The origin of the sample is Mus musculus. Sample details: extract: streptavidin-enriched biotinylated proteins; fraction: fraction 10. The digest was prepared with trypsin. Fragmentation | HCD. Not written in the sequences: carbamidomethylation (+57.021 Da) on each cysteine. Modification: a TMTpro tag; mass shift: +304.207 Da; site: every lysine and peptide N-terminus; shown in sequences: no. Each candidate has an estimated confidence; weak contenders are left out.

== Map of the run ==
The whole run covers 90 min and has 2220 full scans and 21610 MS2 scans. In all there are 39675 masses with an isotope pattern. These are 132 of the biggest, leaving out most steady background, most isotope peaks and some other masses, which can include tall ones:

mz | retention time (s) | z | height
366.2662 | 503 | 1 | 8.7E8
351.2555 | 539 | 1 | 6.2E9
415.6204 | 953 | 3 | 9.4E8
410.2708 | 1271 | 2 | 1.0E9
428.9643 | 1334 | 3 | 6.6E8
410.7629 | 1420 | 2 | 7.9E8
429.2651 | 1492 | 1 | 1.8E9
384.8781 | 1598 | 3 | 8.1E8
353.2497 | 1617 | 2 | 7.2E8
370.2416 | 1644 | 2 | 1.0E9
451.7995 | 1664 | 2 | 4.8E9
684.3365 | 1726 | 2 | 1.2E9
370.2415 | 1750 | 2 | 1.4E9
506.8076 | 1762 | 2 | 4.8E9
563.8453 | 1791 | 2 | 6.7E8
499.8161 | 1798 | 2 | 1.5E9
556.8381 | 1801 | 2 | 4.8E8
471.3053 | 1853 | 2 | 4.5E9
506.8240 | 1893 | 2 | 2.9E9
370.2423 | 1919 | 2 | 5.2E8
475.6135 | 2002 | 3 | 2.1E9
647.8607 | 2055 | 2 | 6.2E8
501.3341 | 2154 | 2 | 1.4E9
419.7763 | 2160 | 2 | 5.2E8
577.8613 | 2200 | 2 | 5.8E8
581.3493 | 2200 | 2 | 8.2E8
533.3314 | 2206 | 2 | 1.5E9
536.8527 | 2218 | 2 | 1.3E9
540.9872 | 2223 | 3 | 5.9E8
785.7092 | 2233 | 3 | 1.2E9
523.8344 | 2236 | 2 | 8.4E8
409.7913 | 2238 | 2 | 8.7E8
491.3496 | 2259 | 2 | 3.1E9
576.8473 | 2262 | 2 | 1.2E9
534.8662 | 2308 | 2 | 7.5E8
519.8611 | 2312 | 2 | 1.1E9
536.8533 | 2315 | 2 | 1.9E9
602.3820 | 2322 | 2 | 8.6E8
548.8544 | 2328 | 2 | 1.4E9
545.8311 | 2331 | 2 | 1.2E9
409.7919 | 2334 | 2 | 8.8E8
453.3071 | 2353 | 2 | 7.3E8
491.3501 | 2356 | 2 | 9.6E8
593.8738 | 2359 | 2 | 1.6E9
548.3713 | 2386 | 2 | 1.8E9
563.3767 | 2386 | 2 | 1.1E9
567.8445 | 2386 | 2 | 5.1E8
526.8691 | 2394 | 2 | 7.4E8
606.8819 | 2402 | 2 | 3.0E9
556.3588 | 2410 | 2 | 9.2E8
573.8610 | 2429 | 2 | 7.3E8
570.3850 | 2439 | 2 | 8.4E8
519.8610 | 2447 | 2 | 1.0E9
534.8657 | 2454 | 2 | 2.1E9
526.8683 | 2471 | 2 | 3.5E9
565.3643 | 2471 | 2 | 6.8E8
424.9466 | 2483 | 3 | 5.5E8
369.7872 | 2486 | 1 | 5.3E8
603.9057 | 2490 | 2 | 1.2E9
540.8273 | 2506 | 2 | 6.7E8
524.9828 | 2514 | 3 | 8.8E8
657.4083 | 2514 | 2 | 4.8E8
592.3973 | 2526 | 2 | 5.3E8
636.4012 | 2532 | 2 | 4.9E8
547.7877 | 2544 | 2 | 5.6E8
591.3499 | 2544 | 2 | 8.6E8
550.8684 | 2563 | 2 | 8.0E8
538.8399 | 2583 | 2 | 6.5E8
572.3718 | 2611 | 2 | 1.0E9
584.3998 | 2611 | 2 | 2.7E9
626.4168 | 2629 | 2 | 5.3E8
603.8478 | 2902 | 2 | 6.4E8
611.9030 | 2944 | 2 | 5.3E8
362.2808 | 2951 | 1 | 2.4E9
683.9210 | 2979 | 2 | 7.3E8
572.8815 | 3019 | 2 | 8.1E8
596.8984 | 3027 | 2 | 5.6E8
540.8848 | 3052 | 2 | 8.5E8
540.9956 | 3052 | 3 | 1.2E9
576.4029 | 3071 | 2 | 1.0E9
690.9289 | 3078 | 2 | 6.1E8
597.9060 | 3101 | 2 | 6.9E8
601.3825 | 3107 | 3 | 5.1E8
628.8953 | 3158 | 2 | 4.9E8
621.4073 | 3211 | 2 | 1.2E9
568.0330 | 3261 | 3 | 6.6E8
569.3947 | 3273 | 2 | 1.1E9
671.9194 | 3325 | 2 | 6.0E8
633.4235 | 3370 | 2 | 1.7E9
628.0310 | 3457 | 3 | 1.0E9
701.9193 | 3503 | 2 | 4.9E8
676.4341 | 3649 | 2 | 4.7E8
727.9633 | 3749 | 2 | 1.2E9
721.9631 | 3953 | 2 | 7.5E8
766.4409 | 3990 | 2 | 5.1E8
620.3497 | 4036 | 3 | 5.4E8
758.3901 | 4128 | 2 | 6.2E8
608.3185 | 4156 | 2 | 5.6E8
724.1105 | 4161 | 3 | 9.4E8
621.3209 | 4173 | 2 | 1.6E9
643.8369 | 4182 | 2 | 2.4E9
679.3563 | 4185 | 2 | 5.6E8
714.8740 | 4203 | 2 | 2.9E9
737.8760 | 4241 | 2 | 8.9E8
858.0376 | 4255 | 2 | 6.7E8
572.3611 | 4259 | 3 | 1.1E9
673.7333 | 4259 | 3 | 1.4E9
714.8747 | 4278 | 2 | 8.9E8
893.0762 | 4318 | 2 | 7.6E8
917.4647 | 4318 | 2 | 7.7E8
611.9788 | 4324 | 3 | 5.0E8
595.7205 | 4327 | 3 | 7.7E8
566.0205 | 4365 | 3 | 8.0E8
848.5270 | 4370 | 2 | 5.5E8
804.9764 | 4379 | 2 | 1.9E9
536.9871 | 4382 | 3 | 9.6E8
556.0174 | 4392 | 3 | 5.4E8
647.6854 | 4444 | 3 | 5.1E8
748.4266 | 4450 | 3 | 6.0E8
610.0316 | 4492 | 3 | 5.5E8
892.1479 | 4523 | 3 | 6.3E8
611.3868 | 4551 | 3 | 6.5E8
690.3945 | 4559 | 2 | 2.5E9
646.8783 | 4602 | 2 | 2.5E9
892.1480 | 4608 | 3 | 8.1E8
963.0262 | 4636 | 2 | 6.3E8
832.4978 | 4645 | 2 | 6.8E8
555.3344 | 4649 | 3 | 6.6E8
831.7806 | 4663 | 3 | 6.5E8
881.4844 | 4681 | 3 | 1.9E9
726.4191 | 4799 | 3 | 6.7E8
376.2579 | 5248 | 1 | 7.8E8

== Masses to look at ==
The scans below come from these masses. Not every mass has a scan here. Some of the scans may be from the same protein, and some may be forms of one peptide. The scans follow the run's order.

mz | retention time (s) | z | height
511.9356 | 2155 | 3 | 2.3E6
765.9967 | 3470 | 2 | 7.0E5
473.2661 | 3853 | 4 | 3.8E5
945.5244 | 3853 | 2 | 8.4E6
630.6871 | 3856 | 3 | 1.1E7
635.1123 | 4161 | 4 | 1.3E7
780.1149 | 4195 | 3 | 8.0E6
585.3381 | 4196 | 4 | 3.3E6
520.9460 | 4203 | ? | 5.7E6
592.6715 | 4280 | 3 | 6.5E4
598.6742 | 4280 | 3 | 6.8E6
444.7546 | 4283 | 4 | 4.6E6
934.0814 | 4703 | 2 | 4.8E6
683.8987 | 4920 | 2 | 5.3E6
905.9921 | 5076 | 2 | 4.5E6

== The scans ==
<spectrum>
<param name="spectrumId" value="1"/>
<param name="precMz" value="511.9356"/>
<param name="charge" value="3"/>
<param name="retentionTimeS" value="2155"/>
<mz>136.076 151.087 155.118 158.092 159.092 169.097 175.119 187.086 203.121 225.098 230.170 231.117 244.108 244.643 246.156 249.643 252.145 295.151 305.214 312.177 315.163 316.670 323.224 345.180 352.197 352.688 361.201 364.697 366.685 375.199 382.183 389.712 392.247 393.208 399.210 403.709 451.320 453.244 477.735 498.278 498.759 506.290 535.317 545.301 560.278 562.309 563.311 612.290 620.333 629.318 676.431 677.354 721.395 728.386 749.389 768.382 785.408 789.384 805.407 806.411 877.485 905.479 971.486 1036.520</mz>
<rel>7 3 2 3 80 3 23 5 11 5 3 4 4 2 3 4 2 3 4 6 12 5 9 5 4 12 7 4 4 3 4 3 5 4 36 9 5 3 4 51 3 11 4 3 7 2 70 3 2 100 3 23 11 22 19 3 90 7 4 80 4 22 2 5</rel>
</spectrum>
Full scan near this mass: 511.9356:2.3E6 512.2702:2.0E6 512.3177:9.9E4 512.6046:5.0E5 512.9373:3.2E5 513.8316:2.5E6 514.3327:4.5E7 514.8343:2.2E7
Candidates, best first: {"SNGWGVMVSHR": "99%"}
Fragment annotation:
ion	m/z
y5	629.318
y7	785.408
immonium W	159.092
b5	806.411
b3	563.311
y4	498.278
y3	399.210
y1	175.119
b6	905.479
y6	728.386
b4	749.389
y5++	315.163
b2	506.290
a4	721.395
int. VM-CO	203.121
b5-NH3	789.384
y2	312.177
b1	392.247
b7	1036.520
int. SH	225.098
y7++	393.208
y3-NH3	382.183
cleaved tag	305.214
y4++	249.643
y8-NH3++	477.735
a6	877.485
y6++	364.697
int. GW	244.108
int. VM	231.117
a3	535.317
y5-NH3	612.290
b3-H2O	545.301
y7-NH3	768.382
y2-NH3	295.151
y1-NH3	158.092
y8	971.486

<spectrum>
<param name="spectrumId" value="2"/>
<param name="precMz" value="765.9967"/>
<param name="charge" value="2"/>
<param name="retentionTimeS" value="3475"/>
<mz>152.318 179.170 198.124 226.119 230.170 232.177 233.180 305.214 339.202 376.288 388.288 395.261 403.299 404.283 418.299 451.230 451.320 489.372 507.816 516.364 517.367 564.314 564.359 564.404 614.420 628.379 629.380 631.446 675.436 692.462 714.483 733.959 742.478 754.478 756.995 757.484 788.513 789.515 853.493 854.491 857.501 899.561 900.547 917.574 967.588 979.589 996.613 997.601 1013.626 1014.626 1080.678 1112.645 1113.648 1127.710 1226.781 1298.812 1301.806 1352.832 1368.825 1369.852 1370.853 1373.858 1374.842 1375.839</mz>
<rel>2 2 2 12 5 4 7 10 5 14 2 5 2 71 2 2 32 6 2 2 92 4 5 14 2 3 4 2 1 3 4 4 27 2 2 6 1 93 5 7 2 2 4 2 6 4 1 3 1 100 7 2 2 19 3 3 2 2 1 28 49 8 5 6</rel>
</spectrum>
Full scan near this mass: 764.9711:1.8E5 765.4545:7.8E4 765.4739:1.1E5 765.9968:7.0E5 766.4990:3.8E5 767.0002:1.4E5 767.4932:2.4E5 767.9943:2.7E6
Candidates, best first: {"VIPQPQIK": "99%"}
Fragment annotation:
ion	m/z
y6	1014.626
y4	789.515
b2	517.367
b1	404.283
y1	451.320
b4	742.478
y7	1127.710
y2	564.404
a1	376.288
int. PQ	226.119
cleaved tag	305.214
b7	1080.678
a2	489.372
b6	967.588
p-NH3++	757.484
y7++	564.359
int. IPQ	339.202
y4++	395.261
a4	714.483
y5-NH3	900.547
int. PQPQI	564.314
y6-NH3	997.601
y3	692.462
y6++	507.816
y5	917.574
b3	614.420
p-H2O++	756.995
int. PQ-CO	198.124
int. PQPQ	451.230
y3-NH3	675.436

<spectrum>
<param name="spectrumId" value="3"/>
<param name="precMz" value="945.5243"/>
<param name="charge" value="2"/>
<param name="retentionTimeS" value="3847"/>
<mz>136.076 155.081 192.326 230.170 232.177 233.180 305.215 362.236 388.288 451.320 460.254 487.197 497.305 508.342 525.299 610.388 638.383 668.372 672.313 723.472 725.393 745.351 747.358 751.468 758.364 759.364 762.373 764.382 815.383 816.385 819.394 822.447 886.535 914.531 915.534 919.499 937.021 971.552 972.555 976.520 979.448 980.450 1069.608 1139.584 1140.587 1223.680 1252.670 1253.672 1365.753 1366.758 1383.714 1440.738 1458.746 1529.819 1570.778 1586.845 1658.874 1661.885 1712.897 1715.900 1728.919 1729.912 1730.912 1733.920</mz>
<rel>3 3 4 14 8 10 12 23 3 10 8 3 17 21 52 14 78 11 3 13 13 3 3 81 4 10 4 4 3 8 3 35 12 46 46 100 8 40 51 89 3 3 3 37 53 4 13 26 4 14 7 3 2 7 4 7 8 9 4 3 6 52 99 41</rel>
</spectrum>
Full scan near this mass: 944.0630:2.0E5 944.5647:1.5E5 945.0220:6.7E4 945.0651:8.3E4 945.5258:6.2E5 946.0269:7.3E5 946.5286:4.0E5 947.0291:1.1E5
Candidates, best first: {"GYLLYGPPGCGK": "99%"}
Fragment annotation:
ion	m/z
y6	919.499
y7	976.520
b4	751.468
b3	638.383
b2	525.299
b5 isotope	915.534
b5	914.531
b6	971.552
y8	1139.584
y5	822.447
b1	362.236
y2	508.342
a2	497.305
a3	610.388
a4	723.472
y4	725.393
y9	1252.670
a5	886.535
cleaved tag	305.215
y3	668.372
y1	451.320
y6++	460.254
p-NH3++	937.021
y10	1365.753
immonium Y	136.076
int. GP	155.081

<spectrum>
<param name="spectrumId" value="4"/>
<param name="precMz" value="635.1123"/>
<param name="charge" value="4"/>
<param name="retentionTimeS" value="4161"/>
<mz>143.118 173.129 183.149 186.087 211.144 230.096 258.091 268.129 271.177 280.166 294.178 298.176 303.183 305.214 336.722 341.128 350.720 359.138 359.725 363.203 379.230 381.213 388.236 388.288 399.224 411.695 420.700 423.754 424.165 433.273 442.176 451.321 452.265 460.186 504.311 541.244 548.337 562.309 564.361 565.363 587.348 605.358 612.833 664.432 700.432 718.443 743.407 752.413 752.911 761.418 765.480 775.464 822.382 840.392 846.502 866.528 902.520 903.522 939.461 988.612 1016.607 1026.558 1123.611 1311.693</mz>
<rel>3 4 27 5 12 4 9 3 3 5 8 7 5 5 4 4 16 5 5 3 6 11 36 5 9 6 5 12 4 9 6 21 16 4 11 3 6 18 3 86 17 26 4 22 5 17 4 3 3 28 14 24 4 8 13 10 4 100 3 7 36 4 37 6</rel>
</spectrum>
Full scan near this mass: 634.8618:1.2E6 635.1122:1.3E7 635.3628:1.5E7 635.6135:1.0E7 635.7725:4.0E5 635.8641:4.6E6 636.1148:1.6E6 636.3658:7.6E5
Candidates, best first: {"QATLGAGLPISTPCTTVNK": "99%"}
Fragment annotation:
ion	m/z
b7	903.522
y2	565.363
y7	1123.611
b8	1016.607
y11++	761.418
int. LP-CO	183.149
b3	605.358
b5	775.464
y3	664.432
y1	451.321
y7++	562.309
b3-H2O	587.348
b4	718.443
y4	765.480
b6	846.502
int. LP	211.144
b2	504.311
y5	866.528
int. PC	258.091
b1	433.273
int. PIST	399.224
int. PIS	298.176
a8	988.612
y2-NH3	548.337
y9	1311.693
b4-H2O	700.432
cleaved tag	305.214
int. PIS-H2O	280.166
int. TPC	359.138
int. GAG	186.087
int. PC-CO	230.096
y8++	612.833
y6	1026.558
int. TPC-H2O	341.128
int. TPCT	460.186
y11-NH3++	752.911
y11-H2O++	752.413

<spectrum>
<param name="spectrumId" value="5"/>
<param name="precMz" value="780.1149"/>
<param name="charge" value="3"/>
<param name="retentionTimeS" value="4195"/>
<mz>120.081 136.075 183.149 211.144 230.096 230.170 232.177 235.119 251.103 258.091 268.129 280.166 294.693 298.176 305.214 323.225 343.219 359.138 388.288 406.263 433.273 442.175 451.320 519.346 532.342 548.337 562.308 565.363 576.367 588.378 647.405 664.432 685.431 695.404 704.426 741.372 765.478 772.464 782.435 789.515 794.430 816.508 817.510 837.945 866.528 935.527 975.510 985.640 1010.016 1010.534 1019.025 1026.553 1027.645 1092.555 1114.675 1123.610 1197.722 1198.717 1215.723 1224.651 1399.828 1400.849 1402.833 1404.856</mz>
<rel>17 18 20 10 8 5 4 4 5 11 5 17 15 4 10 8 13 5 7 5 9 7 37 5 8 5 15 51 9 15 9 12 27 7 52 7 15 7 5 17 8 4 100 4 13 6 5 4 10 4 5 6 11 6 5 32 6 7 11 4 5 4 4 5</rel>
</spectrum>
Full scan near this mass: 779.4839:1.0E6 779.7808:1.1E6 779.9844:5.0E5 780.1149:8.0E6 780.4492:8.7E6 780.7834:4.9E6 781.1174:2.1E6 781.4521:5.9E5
Against scan 4, this peptide measures about 199.10 Da lighter. Recurring here: scan 4's y1, y2, y3, y4, y5, y6, y7 and y7++. Shifted by that mass: that scan's b3 to 406.263 (b1 here), b4 to 519.346 (b2 here), b5 to 576.367 (b3 here), b6 to 647.405 (b4 here), b7 to 704.426 (b5 here).
Candidates, best first: {"TLGAGLPISTPCTTVNK": "99%"}
Fragment annotation:
ion	m/z
b6	817.510
b5	704.426
y2	565.363
y1	451.320
y7	1123.610
int. LP-CO	183.149
int. PIS-H2O	280.166
a6	789.515
y4	765.478
y7++	562.308
y5	866.528
y3	664.432
b10	1215.723
b8	1027.645
int. PC	258.091
cleaved tag	305.214
int. LP	211.144
b3	576.367
b4	647.405
int. PC-CO	230.096
b10-H2O isotope	1198.717
y6	1026.553
b10-H2O	1197.722
b1	406.263
int. TPC	359.138
b2	519.346
b9	1114.675
y2-NH3	548.337
y8	1224.651
int. PIS	298.176

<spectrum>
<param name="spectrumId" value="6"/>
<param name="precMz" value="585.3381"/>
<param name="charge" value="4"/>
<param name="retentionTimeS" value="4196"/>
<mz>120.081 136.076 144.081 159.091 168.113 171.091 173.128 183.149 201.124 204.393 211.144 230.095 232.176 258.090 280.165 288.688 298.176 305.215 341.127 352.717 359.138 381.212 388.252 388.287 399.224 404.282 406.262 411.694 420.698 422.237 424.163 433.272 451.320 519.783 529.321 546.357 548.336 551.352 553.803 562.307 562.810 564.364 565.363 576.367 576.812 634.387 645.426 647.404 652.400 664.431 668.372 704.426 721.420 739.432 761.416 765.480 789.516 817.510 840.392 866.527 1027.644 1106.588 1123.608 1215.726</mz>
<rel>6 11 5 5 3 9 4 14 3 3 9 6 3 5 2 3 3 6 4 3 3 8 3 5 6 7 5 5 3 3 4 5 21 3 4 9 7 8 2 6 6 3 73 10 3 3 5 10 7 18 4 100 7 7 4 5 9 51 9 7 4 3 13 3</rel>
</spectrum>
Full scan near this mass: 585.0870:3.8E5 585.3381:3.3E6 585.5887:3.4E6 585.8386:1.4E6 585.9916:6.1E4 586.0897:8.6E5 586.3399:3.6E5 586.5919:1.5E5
Same neutral mass as scan 5, in a different charge state and at about the same time. The peaks in common include that scan's b10, y1, y2, y3, y4, y5, y7 and y7++.
Candidates, best first: {"TLGAGLPISTPCTTVNK": "99%"}
Fragment annotation:
ion	m/z
b5	704.426
y2	565.363
b6	817.510
y1	451.320
y3	664.431
int. LP-CO	183.149
y7	1123.608
b3	576.367
b4	647.404
a6	789.516
int. LP	211.144
y5	866.527
y2-NH3	548.336
y7++ isotope	562.810
cleaved tag	305.215
y7++	562.307
int. PIST	399.224
int. PC-CO	230.095
b1	406.262
int. PC	258.090
y4	765.480
y11++	761.416
int. TPC-H2O	341.127
int. IS-CO	173.128
b8	1027.644
y7-NH3	1106.588
int. IS	201.124
int. PIS	298.176
int. TPC	359.138
b10	1215.726
int. PIS-H2O	280.165

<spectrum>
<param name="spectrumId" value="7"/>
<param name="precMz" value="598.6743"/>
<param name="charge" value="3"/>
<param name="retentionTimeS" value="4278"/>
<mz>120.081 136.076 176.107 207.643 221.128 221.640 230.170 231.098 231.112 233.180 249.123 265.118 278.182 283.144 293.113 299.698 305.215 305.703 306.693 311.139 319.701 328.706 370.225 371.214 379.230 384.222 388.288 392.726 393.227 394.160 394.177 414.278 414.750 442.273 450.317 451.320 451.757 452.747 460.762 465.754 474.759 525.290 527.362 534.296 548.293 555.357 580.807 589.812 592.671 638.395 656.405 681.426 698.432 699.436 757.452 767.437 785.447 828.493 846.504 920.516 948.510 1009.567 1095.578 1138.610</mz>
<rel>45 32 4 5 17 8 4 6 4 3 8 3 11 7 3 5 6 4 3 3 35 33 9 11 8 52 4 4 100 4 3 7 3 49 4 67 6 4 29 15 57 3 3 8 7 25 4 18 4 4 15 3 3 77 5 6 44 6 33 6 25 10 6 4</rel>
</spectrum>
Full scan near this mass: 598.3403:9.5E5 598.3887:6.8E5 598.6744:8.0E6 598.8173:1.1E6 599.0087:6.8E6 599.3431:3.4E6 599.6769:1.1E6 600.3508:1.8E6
Candidates, best first: {"HLTEYFTFK": "99%"}
Fragment annotation:
ion	m/z
b4++	393.227
y3	699.436
y1	451.320
b5++	474.759
b4-H2O++	384.222
b1	442.273
immonium F	120.081
b4	785.447
b3-H2O++	319.701
y4	846.504
b3++	328.706
immonium Y	136.076
b2	555.357
b5	948.510
b7-H2O++	589.812
int. FT-CO	221.128
b3	656.405
b5-H2O++	465.754
b2++	278.182
y5	1009.567
int. FT	249.123
b1++	221.640
int. YF-CO	283.144
a1	414.278
b6++	548.293
int. TE	231.098
a5	920.516
b4-H2O	767.437
b6	1095.578
cleaved tag	305.215
y4-H2O	828.493
y2++	299.698
a4	757.452
int. TEY	394.160
b3-H2O	638.395
y6	1138.610
int. FT-H2O	231.112
p-H2O+++	592.671
y3-H2O	681.426
int. EY-CO	265.118
int. EY	293.113
y4-H2O++	414.750
int. YF	311.139
a2	527.362

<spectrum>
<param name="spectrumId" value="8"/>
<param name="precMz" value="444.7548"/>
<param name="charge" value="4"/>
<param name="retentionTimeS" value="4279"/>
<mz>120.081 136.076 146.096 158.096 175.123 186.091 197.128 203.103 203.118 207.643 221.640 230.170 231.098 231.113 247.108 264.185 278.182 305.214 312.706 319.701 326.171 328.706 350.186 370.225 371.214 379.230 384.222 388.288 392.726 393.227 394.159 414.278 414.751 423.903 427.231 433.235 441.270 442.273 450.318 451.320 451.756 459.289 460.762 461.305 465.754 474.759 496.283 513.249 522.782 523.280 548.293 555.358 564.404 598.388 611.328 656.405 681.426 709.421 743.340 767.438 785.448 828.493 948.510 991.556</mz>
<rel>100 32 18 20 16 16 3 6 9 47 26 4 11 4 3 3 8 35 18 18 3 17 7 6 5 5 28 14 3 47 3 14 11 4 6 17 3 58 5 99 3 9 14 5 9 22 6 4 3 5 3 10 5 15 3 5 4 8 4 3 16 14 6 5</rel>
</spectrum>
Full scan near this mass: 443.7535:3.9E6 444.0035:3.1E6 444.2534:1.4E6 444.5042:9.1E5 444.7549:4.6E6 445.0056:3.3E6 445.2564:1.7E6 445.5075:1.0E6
Relative to scan 7, this peptide measures about 18.01 Da lighter. The peaks in common include that scan's b3, b3++, b4, b4++, b5, b5++, b6++ and y1. Shifted by that mass: scan 7's y3 to 681.426, y4 to 828.493, y5 to 991.556.
Candidates, best first: {"HLTEYFT(-18.01)FK": "90%"}
Fragment annotation:
ion	m/z
immonium F	120.081
y1	451.320
b1	442.273
b4++	393.227
cleaved tag	305.214
immonium Y	136.076
b4-H2O++	384.222
b1++	221.640
b5++	474.759
b3-H2O++	319.701
b3++	328.706
b4	785.448
y2	598.388
y4	828.493
a1	414.278
y4++	414.751
int. TE	231.098
b2	555.358
b5-H2O++	465.754
int. FT(-18.01)-CO	203.118
b2++	278.182
y5++	496.283
b5	948.510
int. TE-CO	203.103
b3	656.405
y5	991.556
int. FT(-18.01)	231.113
y3	681.426
int. TEY	394.159
b4-H2O	767.438
b6++	548.293
y7++	611.328

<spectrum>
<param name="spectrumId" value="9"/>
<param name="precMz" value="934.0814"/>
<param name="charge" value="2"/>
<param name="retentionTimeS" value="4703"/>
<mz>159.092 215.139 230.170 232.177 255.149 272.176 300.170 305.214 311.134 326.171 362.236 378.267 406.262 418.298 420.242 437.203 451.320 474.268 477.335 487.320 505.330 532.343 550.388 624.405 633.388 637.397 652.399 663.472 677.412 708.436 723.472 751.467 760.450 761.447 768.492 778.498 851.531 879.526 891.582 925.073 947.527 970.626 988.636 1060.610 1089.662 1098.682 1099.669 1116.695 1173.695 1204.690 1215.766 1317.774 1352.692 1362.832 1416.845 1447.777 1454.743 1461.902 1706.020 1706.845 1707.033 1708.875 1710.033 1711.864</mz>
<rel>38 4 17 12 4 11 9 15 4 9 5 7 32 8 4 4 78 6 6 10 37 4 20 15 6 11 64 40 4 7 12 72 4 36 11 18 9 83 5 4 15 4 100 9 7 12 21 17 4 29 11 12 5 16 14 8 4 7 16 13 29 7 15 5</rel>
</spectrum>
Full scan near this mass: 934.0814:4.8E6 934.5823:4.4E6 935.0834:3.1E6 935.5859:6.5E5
Candidates, best first: {"TVFVQPLDLVK": "99%"}
Fragment annotation:
ion	m/z
y6	988.636
b5	879.526
y1	451.320
b4	751.467
b3	652.399
y3	663.472
b2	505.330
b1	406.262
b8	1204.690
y7-NH3	1099.669
y2	550.388
y4	778.498
y7	1116.695
y9	1362.832
cleaved tag	305.214
a3	624.405
b10	1416.845
a4	723.472
b9	1317.774
y7-H2O	1098.682
y8	1215.766
b2-H2O	487.320
int. PLD	326.171
a5	851.531
y10	1461.902
b7	1089.662
a1	378.267
int. VFVQ	474.268
a2	477.335
y5	891.582
p-H2O++	925.073
y6-H2O	970.626

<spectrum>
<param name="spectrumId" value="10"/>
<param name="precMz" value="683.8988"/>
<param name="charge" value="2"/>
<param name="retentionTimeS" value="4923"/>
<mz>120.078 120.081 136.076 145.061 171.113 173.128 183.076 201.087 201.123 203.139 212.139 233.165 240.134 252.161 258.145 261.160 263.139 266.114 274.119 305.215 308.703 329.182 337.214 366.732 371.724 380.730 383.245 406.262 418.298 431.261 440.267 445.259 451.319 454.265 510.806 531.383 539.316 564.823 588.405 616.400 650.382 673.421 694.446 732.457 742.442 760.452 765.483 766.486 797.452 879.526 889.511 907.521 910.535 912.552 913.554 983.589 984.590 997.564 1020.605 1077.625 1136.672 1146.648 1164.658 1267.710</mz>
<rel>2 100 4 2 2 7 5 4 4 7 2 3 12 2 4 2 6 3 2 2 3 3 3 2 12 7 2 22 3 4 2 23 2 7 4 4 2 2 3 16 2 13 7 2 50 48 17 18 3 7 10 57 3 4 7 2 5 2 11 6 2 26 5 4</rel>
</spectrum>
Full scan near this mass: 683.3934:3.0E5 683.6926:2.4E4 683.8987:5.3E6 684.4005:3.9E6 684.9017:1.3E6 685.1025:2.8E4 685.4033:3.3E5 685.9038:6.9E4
Candidates, best first: {"TPIGSFLGSLA": "99%"}
Fragment annotation:
ion	m/z
immonium F	120.081
b6	907.521
b5-H2O	742.442
b5	760.452
b9-H2O	1146.648
b1	406.262
b3	616.400
b4	673.421
int. IGS-H2O	240.134
b7	1020.605
b6-H2O	889.511
a6	879.526
int. SL-CO	173.128
y2	203.139
b8	1077.625
b9	1164.658
int. IGS	258.145
int. SL	201.123
a3	588.405
int. FL-CO	233.165
y4-H2O	329.182
int. FL	261.160
int. IG	171.113
a5	732.457
int. GS	145.061
cleaved tag	305.215

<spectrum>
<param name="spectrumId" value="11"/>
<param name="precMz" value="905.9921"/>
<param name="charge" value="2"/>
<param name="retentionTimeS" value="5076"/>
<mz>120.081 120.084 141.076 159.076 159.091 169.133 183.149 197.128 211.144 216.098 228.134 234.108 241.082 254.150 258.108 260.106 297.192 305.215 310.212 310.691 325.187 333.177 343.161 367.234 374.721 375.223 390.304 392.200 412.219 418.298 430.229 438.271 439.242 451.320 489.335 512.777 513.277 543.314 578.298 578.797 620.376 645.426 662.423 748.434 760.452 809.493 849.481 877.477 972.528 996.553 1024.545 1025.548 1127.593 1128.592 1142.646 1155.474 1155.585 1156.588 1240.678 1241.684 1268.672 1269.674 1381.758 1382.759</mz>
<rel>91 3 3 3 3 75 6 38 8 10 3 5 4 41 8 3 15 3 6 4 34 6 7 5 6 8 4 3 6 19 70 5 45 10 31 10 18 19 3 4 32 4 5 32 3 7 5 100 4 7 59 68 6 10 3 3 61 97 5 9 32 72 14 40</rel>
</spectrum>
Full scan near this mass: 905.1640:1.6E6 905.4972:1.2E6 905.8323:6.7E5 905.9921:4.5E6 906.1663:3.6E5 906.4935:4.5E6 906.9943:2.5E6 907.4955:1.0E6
Candidates, best first: {"LAMQEFMILPVGAS": "99%"}
Fragment annotation:
ion	m/z
b5	877.477
immonium F	120.081
int. PV-CO	169.133
y5	430.229
b6 isotope	1025.548
b7	1155.585
b6	1024.545
int. PVG	254.150
int. PV	197.128
int. PVGA	325.187
b4	748.434
b3	620.376
b8	1268.672
b2	489.335
y6	543.314
b1	418.298
b9	1381.758
y3-H2O	216.098
int. QE	258.108
int. LP	211.144
a6	996.553
a7	1127.593
y4	333.177
y5-H2O	412.219
int. LP-CO	183.149
int. LPV	310.212
a5	849.481
y3	234.108
int. LPVG	367.234
a8	1240.678
a1	390.304
cleaved tag	305.215
int. MQ	260.106
y2-H2O	159.076
int. VGA	228.134
int. FMI	392.200

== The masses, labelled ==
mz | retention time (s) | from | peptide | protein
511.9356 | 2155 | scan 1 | SNGWGVMVSHR | Eno1 (or a close relative)
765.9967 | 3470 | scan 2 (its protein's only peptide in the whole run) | VIPQPQIK | Gemin4 (rests on one peptide)
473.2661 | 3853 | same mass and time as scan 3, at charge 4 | GYLLYGPPGCGK | Bcs1l
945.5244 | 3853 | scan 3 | GYLLYGPPGCGK | Bcs1l
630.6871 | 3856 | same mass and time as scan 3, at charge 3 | GYLLYGPPGCGK | Bcs1l
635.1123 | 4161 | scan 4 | QATLGAGLPISTPCTTVNK | Acat1
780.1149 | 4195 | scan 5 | TLGAGLPISTPCTTVNK | Acat1
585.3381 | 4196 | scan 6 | TLGAGLPISTPCTTVNK | Acat1
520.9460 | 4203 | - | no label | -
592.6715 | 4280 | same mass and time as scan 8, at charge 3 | HLTEYFT(-18.01)FK | Ppp3ca (or a close relative)
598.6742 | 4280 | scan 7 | HLTEYFTFK | Ppp3ca (or a close relative)
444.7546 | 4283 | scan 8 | HLTEYFT(-18.01)FK | Ppp3ca (or a close relative)
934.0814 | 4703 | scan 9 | TVFVQPLDLVK | Slc25a11
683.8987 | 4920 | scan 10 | TPIGSFLGSLA | Acat1
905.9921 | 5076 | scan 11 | LAMQEFMILPVGAS | Eno1 (or a close relative)

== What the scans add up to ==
- Scans 1 and 11: 2 peptides of Alpha-enolase (Eno1, P17182). These scans cover residues 163-176 and 362-372 of its 434 residues. Each could also come from a close relative.
- Scans 4, 5, 6 and 10: 3 peptides of Acetyl-CoA acetyltransferase, mitochondrial (Acat1, Q8QZT1). These scans cover residues 47-57 and 103-121 of its 424 residues.